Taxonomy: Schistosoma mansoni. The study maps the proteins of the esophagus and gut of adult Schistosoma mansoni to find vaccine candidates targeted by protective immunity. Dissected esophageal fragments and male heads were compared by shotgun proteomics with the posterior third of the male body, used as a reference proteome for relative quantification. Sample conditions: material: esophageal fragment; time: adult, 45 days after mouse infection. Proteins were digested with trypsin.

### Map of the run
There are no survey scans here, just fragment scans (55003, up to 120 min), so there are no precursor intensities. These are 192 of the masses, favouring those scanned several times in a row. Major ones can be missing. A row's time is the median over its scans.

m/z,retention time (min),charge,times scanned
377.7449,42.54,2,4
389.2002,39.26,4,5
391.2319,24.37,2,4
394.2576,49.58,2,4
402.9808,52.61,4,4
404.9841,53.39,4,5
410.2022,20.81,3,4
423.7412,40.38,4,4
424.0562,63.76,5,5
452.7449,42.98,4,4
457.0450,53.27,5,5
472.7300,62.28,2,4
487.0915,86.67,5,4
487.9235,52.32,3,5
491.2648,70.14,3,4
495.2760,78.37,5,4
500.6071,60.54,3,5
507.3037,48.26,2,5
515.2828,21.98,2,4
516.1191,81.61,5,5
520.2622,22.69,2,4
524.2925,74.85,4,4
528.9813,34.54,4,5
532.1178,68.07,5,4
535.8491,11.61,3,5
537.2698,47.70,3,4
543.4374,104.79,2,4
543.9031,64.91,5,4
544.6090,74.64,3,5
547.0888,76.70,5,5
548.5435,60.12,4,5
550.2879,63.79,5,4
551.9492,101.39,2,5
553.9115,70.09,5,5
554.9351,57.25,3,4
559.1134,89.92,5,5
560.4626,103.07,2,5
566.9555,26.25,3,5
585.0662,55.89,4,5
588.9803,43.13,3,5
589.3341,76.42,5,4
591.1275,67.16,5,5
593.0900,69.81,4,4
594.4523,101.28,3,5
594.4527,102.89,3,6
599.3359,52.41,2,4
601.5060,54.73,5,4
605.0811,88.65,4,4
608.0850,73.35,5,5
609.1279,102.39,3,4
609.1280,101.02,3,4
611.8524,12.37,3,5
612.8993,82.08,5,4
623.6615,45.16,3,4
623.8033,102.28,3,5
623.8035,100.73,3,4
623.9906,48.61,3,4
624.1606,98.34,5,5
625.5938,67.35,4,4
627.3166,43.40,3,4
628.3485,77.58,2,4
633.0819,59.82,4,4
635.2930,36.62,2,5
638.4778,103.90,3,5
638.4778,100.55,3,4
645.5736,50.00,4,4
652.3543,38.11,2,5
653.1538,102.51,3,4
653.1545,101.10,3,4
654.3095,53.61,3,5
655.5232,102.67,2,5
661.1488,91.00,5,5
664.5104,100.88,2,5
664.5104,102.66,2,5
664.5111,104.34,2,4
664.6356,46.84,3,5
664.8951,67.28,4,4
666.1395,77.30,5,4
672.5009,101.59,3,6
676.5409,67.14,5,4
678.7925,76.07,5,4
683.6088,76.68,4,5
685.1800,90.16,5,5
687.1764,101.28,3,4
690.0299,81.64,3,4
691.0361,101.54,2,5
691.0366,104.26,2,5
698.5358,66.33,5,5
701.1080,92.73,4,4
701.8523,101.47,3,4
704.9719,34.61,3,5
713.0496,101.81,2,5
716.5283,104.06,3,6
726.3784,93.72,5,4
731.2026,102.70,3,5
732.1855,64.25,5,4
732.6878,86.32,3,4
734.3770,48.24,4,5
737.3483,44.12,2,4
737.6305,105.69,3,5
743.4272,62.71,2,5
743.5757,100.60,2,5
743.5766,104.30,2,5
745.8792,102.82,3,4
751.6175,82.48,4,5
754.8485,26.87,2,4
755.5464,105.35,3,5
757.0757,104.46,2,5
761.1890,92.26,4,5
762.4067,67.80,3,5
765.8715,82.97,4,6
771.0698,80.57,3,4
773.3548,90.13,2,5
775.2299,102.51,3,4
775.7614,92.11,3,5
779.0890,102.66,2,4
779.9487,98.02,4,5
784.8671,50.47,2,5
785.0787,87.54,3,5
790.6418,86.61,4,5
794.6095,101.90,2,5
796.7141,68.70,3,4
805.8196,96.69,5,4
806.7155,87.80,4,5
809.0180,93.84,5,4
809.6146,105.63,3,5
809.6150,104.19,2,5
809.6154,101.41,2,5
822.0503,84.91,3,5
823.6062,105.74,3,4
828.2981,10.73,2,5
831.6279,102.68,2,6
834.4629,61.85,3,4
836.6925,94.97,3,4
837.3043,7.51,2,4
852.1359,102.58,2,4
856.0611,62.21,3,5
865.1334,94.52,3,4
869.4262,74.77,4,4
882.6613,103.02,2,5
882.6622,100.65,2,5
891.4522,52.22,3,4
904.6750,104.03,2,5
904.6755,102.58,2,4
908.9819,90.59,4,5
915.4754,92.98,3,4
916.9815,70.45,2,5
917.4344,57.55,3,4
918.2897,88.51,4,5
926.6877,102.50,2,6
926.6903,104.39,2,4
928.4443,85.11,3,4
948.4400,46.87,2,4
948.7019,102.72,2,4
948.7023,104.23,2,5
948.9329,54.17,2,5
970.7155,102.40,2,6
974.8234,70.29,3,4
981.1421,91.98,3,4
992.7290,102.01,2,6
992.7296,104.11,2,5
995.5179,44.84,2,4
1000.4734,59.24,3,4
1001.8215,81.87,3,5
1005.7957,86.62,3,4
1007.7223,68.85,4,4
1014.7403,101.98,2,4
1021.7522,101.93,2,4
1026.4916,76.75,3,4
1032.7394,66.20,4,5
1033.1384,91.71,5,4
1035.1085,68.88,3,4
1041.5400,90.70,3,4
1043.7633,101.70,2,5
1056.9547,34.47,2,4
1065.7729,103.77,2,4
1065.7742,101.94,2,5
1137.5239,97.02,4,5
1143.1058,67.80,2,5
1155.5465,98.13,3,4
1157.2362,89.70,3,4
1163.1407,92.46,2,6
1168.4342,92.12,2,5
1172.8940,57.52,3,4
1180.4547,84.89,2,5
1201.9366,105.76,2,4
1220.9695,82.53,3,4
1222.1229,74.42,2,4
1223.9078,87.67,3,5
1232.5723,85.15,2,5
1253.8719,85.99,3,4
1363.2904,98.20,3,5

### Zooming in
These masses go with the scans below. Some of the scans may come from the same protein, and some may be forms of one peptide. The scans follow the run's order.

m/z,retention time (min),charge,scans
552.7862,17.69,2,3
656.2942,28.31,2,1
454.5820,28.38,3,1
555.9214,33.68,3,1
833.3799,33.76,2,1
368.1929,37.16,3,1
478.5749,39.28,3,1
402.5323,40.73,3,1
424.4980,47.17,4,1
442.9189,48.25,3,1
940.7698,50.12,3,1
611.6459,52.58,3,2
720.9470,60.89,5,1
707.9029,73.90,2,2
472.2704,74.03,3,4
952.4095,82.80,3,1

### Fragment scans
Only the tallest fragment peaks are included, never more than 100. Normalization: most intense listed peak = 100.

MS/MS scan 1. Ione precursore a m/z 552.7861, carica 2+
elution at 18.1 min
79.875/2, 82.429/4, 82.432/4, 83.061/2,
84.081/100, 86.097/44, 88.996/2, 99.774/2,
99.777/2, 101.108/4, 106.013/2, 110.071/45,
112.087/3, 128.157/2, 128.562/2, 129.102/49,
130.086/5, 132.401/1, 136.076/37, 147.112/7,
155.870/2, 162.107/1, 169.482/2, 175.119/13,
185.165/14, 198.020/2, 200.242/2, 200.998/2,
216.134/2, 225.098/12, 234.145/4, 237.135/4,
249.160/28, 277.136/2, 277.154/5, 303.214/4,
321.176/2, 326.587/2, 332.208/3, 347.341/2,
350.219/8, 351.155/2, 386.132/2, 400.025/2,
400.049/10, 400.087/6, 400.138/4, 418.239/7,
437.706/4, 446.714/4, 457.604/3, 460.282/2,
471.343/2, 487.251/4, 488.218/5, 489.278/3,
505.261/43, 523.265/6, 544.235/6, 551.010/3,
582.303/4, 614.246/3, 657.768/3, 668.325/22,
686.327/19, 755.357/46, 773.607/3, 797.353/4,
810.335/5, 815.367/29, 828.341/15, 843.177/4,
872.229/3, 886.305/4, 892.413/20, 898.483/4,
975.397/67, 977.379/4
Candidate: IVHSYPSSSK
Assignment confidence: 0.99
Fragment ions: [(84.081, "immonium K-NH3"), (129.102, "y1-H2O"), (755.357, "y7"), (110.071, "immonium H"), (86.097, "immonium L/I"), (505.261, "y5"), (136.076, "immonium Y"), (668.325, "y6"), (892.413, "y8"), (185.165, "a2"), (350.219, "b3"), (147.112, "y1"), (130.086, "y1-NH3"), (487.251, "y5-H2O"), (446.714, "y8++"), (437.706, "y8-H2O++"), (101.108, "immonium K"), (582.303, "b5-H2O"), (234.145, "y2"), (332.208, "b3-H2O"), (321.176, "y3"), (216.134, "y2-H2O")]
Probably co-isolated: KC[Carbamidomethyl]EYYQGR, 2+, precursor 552.25. Ions: y1 175.119, y4 523.265, y5 686.327, y6 815.367, y7 975.397

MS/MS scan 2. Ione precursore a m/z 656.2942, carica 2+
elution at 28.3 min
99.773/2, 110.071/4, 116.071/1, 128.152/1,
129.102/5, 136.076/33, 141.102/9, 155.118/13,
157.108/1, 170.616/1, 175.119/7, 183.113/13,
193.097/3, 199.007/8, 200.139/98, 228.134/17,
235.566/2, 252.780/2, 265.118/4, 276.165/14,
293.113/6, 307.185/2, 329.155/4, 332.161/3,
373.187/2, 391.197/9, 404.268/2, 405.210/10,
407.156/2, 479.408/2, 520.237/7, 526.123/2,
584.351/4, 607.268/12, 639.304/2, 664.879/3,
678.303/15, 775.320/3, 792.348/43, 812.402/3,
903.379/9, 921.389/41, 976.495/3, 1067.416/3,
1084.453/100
Candidate: NIYENASDETR
Assignment confidence: 0.99
Fragment ions: [(1084.453, "y9"), (200.139, "a2"), (792.348, "b7"), (921.389, "y8"), (136.076, "immonium Y"), (228.134, "b2"), (678.303, "y6"), (276.165, "y2"), (607.268, "y5"), (405.210, "y3"), (391.197, "b3"), (903.379, "y8-H2O"), (520.237, "b4"), (175.119, "y1"), (293.113, "int(YE)"), (265.118, "int(YE-CO)"), (1067.416, "y9-NH3"), (775.320, "b7-NH3"), (407.156, "int(YEN)"), (373.187, "b3-H2O"), (157.108, "y1-H2O")]

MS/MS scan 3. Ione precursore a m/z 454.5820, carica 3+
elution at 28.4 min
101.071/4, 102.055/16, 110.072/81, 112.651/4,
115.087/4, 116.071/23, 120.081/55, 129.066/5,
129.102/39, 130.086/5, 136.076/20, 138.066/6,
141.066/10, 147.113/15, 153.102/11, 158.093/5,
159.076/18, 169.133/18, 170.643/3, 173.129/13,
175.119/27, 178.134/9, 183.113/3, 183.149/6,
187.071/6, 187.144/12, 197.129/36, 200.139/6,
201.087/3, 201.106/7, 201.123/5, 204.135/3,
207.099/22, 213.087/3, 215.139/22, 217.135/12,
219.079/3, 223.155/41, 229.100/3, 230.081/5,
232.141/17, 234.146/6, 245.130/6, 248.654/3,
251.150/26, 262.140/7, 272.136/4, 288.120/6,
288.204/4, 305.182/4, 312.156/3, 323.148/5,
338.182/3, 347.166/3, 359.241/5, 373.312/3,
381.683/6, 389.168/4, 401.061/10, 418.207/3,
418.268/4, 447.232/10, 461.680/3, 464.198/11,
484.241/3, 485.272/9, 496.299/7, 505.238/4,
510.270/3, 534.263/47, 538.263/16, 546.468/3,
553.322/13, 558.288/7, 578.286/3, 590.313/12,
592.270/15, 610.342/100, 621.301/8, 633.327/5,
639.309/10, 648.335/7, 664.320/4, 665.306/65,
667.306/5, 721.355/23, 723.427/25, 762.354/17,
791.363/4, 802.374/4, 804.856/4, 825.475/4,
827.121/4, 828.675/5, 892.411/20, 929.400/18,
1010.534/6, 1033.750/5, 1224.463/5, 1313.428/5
Candidate: HITGETLGGHAIR
Assignment confidence: 0.99
Fragment ions: [(610.342, "y6"), (110.072, "immonium H"), (223.155, "a2"), (175.119, "y1"), (251.150, "b2"), (723.427, "y7"), (102.055, "immonium E"), (538.263, "b5"), (553.322, "y5"), (639.309, "b6"), (621.301, "b6-H2O"), (496.299, "y4"), (288.120, "int(TGE)"), (1010.534, "y10"), (359.241, "y3"), (158.093, "y1-NH3"), (323.148, "int(GGHA)"), (288.204, "y2"), (389.168, "int(TGET)"), (510.270, "a5"), (248.654, "y4++")]
Probably co-isolated: ADMGDLASK, 2+, precursor 454.21. Ions: y1 147.113, b2 187.071, y2 234.146, y3 305.182, y4 418.268, y6 590.313, y7 721.355

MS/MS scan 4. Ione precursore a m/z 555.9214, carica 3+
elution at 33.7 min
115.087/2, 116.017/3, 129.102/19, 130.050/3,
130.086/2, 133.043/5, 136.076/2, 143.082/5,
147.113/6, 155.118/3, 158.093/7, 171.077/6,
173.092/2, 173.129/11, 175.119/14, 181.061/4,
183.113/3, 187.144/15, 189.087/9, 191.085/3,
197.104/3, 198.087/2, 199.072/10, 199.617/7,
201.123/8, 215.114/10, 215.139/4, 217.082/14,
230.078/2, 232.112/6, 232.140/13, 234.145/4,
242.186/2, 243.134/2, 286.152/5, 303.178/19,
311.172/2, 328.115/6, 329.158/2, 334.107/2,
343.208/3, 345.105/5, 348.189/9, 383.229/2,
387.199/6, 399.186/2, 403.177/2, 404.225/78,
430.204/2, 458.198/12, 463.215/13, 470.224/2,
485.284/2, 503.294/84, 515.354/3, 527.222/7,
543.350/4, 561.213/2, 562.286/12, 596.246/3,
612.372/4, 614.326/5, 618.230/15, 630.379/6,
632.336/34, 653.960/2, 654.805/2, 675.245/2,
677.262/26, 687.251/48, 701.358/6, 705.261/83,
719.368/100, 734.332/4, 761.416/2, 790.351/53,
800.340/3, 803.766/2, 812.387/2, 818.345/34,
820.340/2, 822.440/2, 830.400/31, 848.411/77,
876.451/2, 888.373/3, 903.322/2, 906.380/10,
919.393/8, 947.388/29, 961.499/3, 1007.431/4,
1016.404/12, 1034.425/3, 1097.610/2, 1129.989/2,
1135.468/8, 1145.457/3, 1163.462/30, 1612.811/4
Candidate: GRDEC[Carbamidomethyl]SIESEVTAGR
Assignment confidence: 0.99
Fragment ions: [(719.368, "y7"), (503.294, "y5"), (705.261, "b6"), (404.225, "y4"), (848.411, "y8"), (790.351, "a7"), (687.251, "b6-H2O"), (818.345, "b7"), (632.336, "y6"), (830.400, "y8-H2O"), (1163.462, "b10"), (947.388, "b8"), (677.262, "a6"), (303.178, "y3"), (618.230, "b5"), (175.119, "y1"), (217.082, "int(ES)"), (232.140, "y2"), (458.198, "b4"), (1016.404, "b9-H2O"), (173.129, "int(SI-CO)"), (199.072, "int(ES-H2O)"), (215.114, "y2-NH3"), (189.087, "int(ES-CO)"), (1135.468, "a10"), (201.123, "int(SI)"), (919.393, "a8"), (158.093, "y1-NH3"), (701.358, "y7-H2O"), (387.199, "y4-NH3"), (286.152, "y3-NH3"), (133.043, "immonium C(cam)"), (614.326, "y6-H2O"), (215.139, "int(IE-CO)"), (961.499, "y9"), (183.113, "int(SI-H2O)"), (1034.425, "b9"), (800.340, "b7-H2O"), (1145.457, "b10-H2O"), (197.104, "b2-NH3"), (243.134, "int(IE)"), (329.158, "b3"), (485.284, "y5-H2O"), (173.092, "int(TA)"), (561.213, "int(RDEC[Carbamidomethyl])"), (430.204, "a4")]

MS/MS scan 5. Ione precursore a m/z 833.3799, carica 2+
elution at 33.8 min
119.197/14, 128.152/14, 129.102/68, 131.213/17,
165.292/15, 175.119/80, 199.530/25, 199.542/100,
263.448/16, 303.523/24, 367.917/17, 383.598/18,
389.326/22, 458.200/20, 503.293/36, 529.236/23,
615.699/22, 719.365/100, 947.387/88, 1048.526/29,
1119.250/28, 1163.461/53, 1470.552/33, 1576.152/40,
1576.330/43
Same neutral mass as scan 4, in a different charge state and at about the same time. Recurring here: that scan's b4, b8, b10, y1, y5 and y7.
Candidate: GRDEC[Carbamidomethyl]SIESEVTAGR
Assignment confidence: 0.90
Fragment ions: [(719.365, "y7"), (947.387, "b8"), (175.119, "y1"), (1163.461, "b10"), (503.293, "y5"), (1048.526, "y10"), (458.200, "b4")]

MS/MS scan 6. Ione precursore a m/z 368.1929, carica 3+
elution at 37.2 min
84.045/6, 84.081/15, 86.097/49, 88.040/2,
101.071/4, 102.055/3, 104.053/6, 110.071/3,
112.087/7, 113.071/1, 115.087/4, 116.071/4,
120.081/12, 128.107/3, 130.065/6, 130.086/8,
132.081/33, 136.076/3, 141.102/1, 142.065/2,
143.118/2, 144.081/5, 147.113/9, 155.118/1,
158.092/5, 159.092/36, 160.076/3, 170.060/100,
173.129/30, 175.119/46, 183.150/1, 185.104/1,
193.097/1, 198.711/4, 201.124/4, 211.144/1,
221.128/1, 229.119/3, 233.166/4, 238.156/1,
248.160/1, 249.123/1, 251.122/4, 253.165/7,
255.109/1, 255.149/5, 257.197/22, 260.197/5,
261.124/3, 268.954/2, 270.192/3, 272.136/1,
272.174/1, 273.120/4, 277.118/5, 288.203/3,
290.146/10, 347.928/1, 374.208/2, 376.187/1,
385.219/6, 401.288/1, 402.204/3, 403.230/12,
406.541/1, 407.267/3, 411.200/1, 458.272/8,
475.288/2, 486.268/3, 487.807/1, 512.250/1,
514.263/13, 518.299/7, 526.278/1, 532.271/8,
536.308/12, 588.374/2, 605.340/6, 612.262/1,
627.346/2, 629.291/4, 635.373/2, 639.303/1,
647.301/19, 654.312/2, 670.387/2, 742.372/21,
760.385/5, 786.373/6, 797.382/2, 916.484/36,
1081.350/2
Candidate: WLRDELDR
Assignment confidence: 0.99
Fragment ions: [(86.097, "immonium L/I"), (175.119, "y1"), (159.092, "immonium W"), (916.484, "y7"), (647.301, "y5"), (514.263, "y4-H2O"), (403.230, "y3"), (290.146, "y2"), (532.271, "y4"), (112.087, "immonium R-NH3"), (786.373, "y6-NH3"), (84.045, "immonium E-H2O"), (385.219, "y3-H2O"), (158.092, "y1-NH3"), (273.120, "y2-NH3"), (629.291, "y5-H2O"), (102.055, "immonium E"), (402.204, "y6++"), (88.040, "immonium D"), (272.136, "y2-H2O"), (272.174, "a2")]

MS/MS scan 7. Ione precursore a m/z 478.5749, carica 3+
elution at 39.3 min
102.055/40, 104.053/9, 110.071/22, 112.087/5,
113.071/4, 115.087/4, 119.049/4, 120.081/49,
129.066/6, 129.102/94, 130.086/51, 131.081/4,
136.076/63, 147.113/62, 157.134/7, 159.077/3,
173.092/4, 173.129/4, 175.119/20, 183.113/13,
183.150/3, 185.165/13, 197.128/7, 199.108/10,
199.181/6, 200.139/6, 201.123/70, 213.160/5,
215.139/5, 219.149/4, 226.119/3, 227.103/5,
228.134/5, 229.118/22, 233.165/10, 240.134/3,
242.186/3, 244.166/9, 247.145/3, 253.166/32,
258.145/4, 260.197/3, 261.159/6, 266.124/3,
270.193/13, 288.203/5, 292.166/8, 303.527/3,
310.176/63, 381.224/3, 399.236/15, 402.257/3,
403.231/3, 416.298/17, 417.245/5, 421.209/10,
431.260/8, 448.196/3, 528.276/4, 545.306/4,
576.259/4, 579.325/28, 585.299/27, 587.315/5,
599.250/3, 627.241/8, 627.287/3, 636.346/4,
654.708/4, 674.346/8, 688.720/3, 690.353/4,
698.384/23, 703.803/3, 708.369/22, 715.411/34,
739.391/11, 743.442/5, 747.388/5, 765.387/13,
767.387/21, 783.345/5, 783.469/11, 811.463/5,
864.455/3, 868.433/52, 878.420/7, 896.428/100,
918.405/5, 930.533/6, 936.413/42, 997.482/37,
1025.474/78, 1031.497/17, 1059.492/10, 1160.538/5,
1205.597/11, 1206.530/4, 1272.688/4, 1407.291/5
Candidate: VEIRPPDGMEYK
Assignment confidence: 0.90
Fragment ions: [(129.102, "y1-H2O"), (201.123, "a2"), (310.176, "y2"), (136.076, "immonium Y"), (147.113, "y1"), (130.086, "y1-NH3"), (936.413, "y8"), (102.055, "immonium E"), (229.118, "b2"), (399.236, "int(EIR)"), (1205.597, "y10"), (421.209, "y3-H2O"), (104.053, "immonium M"), (292.166, "y2-H2O"), (627.241, "int(PPDGME)"), (112.087, "immonium R-NH3"), (918.405, "y8-H2O"), (381.224, "int(EIR-H2O)"), (864.455, "b8")]

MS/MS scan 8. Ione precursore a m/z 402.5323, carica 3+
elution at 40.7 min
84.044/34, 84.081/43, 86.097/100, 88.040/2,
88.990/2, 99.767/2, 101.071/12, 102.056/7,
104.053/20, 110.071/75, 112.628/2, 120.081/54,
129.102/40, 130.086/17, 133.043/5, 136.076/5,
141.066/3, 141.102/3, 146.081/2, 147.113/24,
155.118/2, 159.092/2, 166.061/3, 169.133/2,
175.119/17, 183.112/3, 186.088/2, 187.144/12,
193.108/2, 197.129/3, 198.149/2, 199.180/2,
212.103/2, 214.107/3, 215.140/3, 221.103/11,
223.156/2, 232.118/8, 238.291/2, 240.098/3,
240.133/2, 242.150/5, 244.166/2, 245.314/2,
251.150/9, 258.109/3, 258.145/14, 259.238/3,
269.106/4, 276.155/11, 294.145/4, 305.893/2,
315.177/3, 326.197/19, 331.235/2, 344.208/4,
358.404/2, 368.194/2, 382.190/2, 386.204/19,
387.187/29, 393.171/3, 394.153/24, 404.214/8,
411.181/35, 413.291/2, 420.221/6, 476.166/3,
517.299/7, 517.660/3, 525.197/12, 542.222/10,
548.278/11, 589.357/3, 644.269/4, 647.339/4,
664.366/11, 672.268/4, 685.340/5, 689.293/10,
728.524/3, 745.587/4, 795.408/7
Candidate: C[Carbamidomethyl]LHMFLQEK
Assignment confidence: 0.99
Fragment ions: [(86.097, "immonium L/I"), (110.071, "immonium H"), (120.081, "immonium F"), (84.081, "immonium K-NH3"), (129.102, "y1-H2O"), (411.181, "b3"), (84.044, "immonium E-H2O"), (387.187, "y3-NH3"), (147.113, "y1"), (104.053, "immonium M"), (386.204, "y3-H2O"), (130.086, "y1-NH3"), (258.145, "y2-H2O"), (101.071, "immonium Q"), (276.155, "y2"), (664.366, "y5"), (689.293, "b5"), (542.222, "b4"), (251.150, "int(LH)"), (404.214, "y3"), (517.299, "y4"), (102.056, "immonium E"), (795.408, "y6"), (242.150, "int(LQ)"), (133.043, "a1"), (269.106, "int(HM)"), (647.339, "y5-NH3"), (240.098, "int(QE-H2O)"), (258.109, "int(QE)"), (393.171, "b3-H2O"), (382.190, "int(LHM)"), (223.156, "int(LH-CO)")]

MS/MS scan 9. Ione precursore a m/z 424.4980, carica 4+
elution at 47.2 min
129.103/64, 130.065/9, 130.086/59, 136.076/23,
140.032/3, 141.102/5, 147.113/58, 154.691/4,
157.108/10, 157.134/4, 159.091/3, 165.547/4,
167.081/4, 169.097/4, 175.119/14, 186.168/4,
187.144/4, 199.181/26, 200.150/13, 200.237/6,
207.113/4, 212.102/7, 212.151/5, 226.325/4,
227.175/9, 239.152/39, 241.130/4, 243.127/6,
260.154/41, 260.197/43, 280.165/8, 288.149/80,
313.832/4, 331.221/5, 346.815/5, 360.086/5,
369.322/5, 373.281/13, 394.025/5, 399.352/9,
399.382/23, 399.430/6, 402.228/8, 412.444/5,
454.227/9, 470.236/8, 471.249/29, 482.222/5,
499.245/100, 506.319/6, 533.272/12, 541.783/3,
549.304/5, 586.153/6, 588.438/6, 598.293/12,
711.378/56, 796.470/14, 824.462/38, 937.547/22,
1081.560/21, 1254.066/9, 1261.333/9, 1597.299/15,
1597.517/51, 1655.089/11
Candidate: RMPNITRPDQLLIK
Assignment confidence: 0.90
Fragment ions: [(499.245, "b4"), (288.149, "b2"), (129.103, "y1-H2O"), (130.086, "y1-NH3"), (147.113, "y1"), (260.197, "y2"), (260.154, "a2"), (471.249, "a4"), (1081.560, "b9"), (373.281, "y3"), (454.227, "int(PDQL)"), (470.236, "int(TRPD)"), (482.222, "b4-NH3"), (187.144, "y3++")]

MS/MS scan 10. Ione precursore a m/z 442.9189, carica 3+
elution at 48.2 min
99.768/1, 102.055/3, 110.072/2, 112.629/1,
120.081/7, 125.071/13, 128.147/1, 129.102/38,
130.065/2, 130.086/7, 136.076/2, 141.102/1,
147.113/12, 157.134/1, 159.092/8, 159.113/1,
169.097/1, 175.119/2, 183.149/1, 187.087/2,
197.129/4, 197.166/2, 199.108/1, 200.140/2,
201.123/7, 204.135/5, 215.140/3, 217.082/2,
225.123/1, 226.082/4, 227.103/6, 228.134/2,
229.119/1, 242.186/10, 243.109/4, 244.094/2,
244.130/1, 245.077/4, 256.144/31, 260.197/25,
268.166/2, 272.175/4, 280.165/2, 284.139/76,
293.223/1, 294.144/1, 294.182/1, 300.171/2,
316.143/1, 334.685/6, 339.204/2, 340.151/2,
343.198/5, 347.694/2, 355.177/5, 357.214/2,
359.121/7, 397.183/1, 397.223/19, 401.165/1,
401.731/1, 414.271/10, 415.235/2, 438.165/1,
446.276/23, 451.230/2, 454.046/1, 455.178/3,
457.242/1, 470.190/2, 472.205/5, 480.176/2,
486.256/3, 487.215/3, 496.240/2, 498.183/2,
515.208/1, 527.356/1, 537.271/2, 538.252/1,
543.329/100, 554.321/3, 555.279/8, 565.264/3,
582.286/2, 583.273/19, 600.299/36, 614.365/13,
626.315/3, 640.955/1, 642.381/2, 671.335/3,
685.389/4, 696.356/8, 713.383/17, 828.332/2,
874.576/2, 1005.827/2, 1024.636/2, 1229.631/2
Candidate: LKDENLAPWLK
Assignment confidence: 0.99
Fragment ions: [(543.329, "y4"), (284.139, "int(PW)"), (129.102, "y1-H2O"), (600.299, "b5"), (256.144, "int(PW-CO)"), (260.197, "y2"), (446.276, "y3"), (583.273, "b5-NH3"), (397.223, "int(PWL)"), (713.383, "b6"), (614.365, "y5"), (147.113, "y1"), (242.186, "b2"), (696.356, "b6-NH3"), (159.092, "immonium W"), (130.086, "y1-NH3"), (359.121, "int(DEN)"), (472.205, "int(DENL)"), (355.177, "int(APW)"), (245.077, "int(DE)"), (685.389, "a6"), (272.175, "int(WL-CO)"), (226.082, "int(EN-H2O)"), (102.055, "immonium E"), (486.256, "b4"), (487.215, "int(KDEN)"), (200.140, "int(NL-CO)"), (357.214, "b3"), (217.082, "int(DE-CO)"), (339.204, "b3-H2O"), (228.134, "int(NL)"), (582.286, "b5-H2O"), (244.094, "int(EN)"), (300.171, "int(WL)"), (141.102, "int(AP-CO)"), (244.130, "int(KD)"), (169.097, "int(AP)")]

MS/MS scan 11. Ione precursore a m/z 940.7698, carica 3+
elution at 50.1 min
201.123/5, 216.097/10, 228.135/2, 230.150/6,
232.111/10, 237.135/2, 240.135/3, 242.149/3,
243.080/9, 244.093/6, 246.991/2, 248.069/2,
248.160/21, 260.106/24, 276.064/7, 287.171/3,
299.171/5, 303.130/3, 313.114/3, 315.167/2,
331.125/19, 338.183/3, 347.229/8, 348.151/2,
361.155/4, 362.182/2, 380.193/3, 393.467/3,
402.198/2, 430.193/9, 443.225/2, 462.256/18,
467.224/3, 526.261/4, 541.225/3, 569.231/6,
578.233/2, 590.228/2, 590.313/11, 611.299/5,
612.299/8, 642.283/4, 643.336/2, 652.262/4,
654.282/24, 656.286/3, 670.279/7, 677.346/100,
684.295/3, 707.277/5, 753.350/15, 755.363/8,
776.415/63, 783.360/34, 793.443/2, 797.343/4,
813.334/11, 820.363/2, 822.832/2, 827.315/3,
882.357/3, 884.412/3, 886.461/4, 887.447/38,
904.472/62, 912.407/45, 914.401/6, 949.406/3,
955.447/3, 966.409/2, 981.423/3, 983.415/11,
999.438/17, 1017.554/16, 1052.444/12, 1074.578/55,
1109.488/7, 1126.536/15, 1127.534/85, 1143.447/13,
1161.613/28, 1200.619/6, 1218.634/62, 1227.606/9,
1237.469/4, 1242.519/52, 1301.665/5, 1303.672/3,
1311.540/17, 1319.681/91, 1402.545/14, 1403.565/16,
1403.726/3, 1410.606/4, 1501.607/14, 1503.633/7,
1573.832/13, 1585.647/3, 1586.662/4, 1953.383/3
Candidate: VC[Carbamidomethyl]WSHLESQDC[Carbamidomethyl]VTGSGIQVSQDVTK
Assignment confidence: 0.99
Fragment ions: [(677.346, "y6"), (1319.681, "y13"), (776.415, "y7"), (904.472, "y8"), (1218.634, "y12"), (1074.578, "y10"), (1242.519, "b10"), (912.407, "b7"), (887.447, "y8-NH3"), (783.360, "b6"), (1161.613, "y11"), (260.106, "b2"), (248.160, "y2"), (331.125, "int(SQD)"), (462.256, "y4"), (999.438, "b8"), (1017.554, "y9"), (1402.545, "b11"), (1501.607, "b12"), (590.313, "y5"), (216.097, "int(SQ)"), (232.111, "a2"), (430.193, "int(VSQD)"), (347.229, "y3"), (755.363, "a6"), (670.279, "b5"), (276.064, "int(DC[Carbamidomethyl])"), (1109.488, "b9-H2O"), (230.150, "y2-H2O"), (1200.619, "y12-H2O"), (244.093, "int(QD)"), (1301.665, "y13-H2O"), (201.123, "int(VT)"), (299.171, "int(GIQ)"), (642.283, "a5"), (652.262, "b5-H2O"), (886.461, "y8-H2O"), (1586.662, "b13-NH3 13C"), (361.155, "int(C[Carbamidomethyl]VT)"), (884.412, "a7"), (313.114, "int(SQD-H2O)"), (242.149, "int(IQ)"), (981.423, "b8-H2O"), (1585.647, "b13-NH3"), (303.130, "int(TGSG)"), (380.193, "y7-NH3++"), (467.224, "int(SHLE)"), (338.183, "int(SHL)"), (315.167, "int(QVS)"), (228.135, "int(QV)"), (443.225, "int(QVSQ)"), (248.069, "int(DC[Carbamidomethyl]-CO)")]

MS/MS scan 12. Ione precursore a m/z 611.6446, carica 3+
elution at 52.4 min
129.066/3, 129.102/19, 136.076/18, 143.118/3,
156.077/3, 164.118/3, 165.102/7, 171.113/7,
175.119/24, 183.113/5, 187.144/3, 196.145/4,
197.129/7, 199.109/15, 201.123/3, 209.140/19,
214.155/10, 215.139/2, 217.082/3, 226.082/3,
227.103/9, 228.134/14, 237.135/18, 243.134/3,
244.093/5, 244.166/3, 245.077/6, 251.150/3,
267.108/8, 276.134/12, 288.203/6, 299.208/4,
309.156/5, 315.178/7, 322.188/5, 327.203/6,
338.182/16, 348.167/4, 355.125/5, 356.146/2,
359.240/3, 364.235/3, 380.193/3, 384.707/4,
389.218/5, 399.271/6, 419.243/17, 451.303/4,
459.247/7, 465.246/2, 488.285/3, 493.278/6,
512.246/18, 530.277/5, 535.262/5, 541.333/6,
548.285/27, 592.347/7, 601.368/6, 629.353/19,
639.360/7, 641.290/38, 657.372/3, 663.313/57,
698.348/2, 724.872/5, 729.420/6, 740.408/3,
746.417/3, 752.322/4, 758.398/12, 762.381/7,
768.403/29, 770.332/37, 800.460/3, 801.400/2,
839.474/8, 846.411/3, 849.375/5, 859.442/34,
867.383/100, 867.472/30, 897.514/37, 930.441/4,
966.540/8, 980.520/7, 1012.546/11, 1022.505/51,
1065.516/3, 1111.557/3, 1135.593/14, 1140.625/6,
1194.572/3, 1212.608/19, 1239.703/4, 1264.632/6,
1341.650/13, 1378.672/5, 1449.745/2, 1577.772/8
Candidate: FQLLHEVVPEESSYR
Assignment confidence: 0.99
Fragment ions: [(867.383, "y7"), (641.290, "y5"), (770.332, "y6"), (867.472, "b7"), (768.403, "b6"), (175.119, "y1"), (136.076, "immonium Y"), (512.246, "y4"), (338.182, "y2"), (276.134, "b2"), (966.540, "b8"), (839.474, "a7"), (639.360, "b5"), (493.278, "int(LLHE)"), (389.218, "b3"), (849.375, "y7-H2O"), (752.322, "y6-H2O"), (384.707, "b6++"), (364.235, "int(LLH)"), (380.193, "int(LHE)"), (1065.516, "y9"), (1194.572, "y10"), (740.408, "a6"), (356.146, "int(PEE)"), (465.246, "int(HEVV)")]
Probably co-isolated: IGGVQNEIYTEGLHFR, 3+, precursor 611.65. Ions: b2 171.113, b3 228.134, y2 322.188, b4 327.203, y3 459.247, y5 629.353, b7 698.348, y6 758.398, y7 859.442, y8 1022.505, y9 1135.593, y10 1264.632, y11 1378.672

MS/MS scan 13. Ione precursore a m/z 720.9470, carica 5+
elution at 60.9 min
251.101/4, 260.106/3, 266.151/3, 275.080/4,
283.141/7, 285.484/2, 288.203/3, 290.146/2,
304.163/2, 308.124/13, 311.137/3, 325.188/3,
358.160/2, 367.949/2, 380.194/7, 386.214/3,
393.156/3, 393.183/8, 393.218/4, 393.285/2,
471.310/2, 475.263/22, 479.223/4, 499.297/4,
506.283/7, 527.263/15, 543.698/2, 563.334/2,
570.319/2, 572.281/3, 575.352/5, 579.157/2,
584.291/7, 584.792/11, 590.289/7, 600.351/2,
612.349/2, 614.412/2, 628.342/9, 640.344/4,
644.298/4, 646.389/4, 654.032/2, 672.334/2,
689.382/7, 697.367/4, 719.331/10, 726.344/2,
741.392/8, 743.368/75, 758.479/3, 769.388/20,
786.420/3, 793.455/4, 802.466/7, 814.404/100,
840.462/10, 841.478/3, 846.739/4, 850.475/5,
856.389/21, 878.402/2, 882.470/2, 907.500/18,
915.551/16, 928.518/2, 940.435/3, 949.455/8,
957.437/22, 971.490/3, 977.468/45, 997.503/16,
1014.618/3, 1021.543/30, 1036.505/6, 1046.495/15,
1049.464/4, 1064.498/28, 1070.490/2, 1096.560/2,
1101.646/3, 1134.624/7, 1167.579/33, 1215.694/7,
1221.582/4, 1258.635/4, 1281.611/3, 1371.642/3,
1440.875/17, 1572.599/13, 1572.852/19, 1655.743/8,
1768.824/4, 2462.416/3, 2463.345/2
Candidate: RQTIEDAYSPPANFLEIDVC[Carbamidomethyl]NPLTHEDGKDR
Assignment confidence: 0.99
Fragment ions: [(814.404, "b7"), (743.368, "b6"), (977.468, "b8"), (1167.579, "y10"), (1064.498, "b9"), (475.263, "y4"), (957.437, "y8"), (856.389, "y7"), (527.263, "int(PPANF)"), (1046.495, "b9-H2O"), (719.331, "y6"), (628.342, "b5"), (1655.743, "y14"), (590.289, "y5"), (380.194, "int(PPAN)"), (584.291, "y10++"), (283.141, "int(PAN)"), (1036.505, "a9"), (499.297, "b4"), (1768.824, "y15"), (640.344, "int(PPANFL)"), (275.080, "int(C[Carbamidomethyl]N)"), (251.101, "int(YS)"), (479.223, "y8++"), (266.151, "int(PPA)"), (572.281, "y5-H2O"), (260.106, "int(VC[Carbamidomethyl])"), (1281.611, "y11"), (386.214, "b3"), (940.435, "y16-H2O++"), (325.188, "int(NPL)"), (726.344, "b6-NH3"), (672.334, "int(PANFLE)"), (358.160, "int(IED)"), (290.146, "y2")]

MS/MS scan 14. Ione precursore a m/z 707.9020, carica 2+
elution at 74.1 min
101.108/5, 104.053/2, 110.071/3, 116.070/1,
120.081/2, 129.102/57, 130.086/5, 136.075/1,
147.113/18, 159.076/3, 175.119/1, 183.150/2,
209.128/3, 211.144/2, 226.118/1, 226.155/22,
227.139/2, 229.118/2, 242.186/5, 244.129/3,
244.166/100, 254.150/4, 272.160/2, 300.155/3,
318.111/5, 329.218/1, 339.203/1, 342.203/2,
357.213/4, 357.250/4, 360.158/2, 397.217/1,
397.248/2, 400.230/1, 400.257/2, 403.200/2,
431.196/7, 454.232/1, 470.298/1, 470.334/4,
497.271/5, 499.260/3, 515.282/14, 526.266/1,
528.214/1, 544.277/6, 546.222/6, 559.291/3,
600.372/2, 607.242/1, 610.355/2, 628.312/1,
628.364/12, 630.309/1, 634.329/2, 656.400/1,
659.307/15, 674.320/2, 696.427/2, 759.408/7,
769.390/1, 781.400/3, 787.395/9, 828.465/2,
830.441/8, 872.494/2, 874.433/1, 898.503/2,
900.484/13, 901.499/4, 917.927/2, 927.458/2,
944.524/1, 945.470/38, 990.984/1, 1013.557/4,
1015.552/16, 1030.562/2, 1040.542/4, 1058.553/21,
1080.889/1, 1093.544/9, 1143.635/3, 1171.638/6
Candidate: KDDKSSQIGVLPK
Assignment confidence: 0.90
Fragment ions: [(244.166, "y2"), (129.102, "y1-H2O"), (226.155, "y2-H2O"), (1058.553, "b10"), (147.113, "y1"), (1171.638, "b11"), (101.108, "a1"), (130.086, "y1-NH3"), (357.250, "y3"), (1040.542, "b10-H2O"), (244.129, "b2"), (1143.635, "a11"), (227.139, "y2-NH3"), (226.118, "b2-H2O")]

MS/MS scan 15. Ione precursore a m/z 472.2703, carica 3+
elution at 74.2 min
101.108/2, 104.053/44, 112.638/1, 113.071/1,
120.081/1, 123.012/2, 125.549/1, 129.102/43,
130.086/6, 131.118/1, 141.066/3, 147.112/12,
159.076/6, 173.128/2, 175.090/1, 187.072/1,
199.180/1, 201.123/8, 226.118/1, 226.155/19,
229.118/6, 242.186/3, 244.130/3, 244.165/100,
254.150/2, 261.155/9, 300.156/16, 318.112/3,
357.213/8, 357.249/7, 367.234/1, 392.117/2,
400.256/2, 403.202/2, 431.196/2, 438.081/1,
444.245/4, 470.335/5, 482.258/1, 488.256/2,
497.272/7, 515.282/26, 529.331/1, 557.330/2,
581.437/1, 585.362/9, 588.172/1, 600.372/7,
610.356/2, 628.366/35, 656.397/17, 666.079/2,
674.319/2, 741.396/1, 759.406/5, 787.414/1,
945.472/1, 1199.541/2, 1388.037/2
Same neutral mass as scan 14, at another charge and at about the same time. Recurring here: that scan's b2, y1, y2 and y3.
Candidate: KDDKSSQIGVLPK
Assignment confidence: 0.90
Fragment ions: [(244.165, "y2"), (129.102, "y1-H2O"), (226.155, "y2-H2O"), (147.112, "y1"), (357.249, "y3"), (130.086, "y1-NH3"), (244.130, "b2"), (101.108, "a1"), (367.234, "int(GVLP)"), (226.118, "b2-H2O")]

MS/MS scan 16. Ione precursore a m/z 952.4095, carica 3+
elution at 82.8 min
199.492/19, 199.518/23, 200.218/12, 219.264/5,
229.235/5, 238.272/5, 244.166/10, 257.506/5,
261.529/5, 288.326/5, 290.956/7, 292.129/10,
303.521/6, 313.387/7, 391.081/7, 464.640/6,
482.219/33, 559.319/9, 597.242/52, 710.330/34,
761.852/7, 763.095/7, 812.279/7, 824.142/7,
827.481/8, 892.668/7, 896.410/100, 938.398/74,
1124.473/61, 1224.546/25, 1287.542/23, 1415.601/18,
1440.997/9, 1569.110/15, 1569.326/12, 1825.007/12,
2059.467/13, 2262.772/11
Candidate: [Acetyl]-SAFGDRFDWYQSEDNVWIDC[Carbamidomethyl]FR
Assignment confidence: 0.90
Fragment ions: [(896.410, "y6"), (938.398, "b8"), (1124.473, "b9"), (597.242, "y4"), (710.330, "y5"), (482.219, "y3"), (1224.546, "y9"), (1287.542, "b10"), (1415.601, "b11"), (292.129, "int(YQ)")]

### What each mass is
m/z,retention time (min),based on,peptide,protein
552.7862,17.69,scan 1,IVHSYPSSSK,Putative chaperone binding protein (A0A3Q0KC80)
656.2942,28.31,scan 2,NIYENASDETR,Putative chaperone binding protein (A0A3Q0KC80)
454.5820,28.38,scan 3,HITGETLGGHAIR,cb1.1
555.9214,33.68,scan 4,GRDEC[Carbamidomethyl]SIESEVTAGR,cb1.1
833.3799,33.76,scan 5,GRDEC[Carbamidomethyl]SIESEVTAGR,cb1.1
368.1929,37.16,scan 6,WLRDELDR,Sorting nexin-3 (G4VLM8)
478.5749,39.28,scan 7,VEIRPPDGMEYK,Putative chaperone binding protein (A0A3Q0KC80)
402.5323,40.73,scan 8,C[Carbamidomethyl]LHMFLQEK,Sorting nexin-3 (G4VLM8)
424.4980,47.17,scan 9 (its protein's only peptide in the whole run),RMPNITRPDQLLIK,"Zinc binding dehydrogenase, putative (G4LZ82) (rests on one peptide)"
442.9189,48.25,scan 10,LKDENLAPWLK,Clathrin light chain (G4VQS3)
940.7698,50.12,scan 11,VC[Carbamidomethyl]WSHLESQDC[Carbamidomethyl]VTGSGIQVSQDVTK,Putative chaperone binding protein (A0A3Q0KC80)
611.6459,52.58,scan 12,FQLLHEVVPEESSYR,Putative chaperone binding protein (A0A3Q0KC80)
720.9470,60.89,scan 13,RQTIEDAYSPPANFLEIDVC[Carbamidomethyl]NPLTHEDGKDR,Sorting nexin-3 (G4VLM8)
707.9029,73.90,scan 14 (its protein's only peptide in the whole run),KDDKSSQIGVLPK,DNA polymerase (A0A5K4F2D0) (rests on one peptide)
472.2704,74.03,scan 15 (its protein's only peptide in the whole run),KDDKSSQIGVLPK,DNA polymerase (A0A5K4F2D0) (rests on one peptide)
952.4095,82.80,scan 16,[Acetyl]-SAFGDRFDWYQSEDNVWIDC[Carbamidomethyl]FR,Putative chaperone binding protein (A0A3Q0KC80)

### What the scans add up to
- Scans 1, 2, 7, 11, 12 and 16: 6 peptides of Putative chaperone binding protein (A0A3Q0KC80). These scans cover residues 2-23, 56-70, 86-120, 148-158 and 185-196 of its 200 residues.
- Scans 3, 4 and 5: 2 peptides of Cathepsin B-like cysteine proteinase (cb1.1, Q8MNY2). These scans cover residues 278-290 and 324-338 of its 340 residues.
- Scans 6, 8 and 13: 3 peptides of Sorting nexin-3 (G4VLM8). These scans cover residues 19-49, 80-87 and 144-152 of its 166 residues.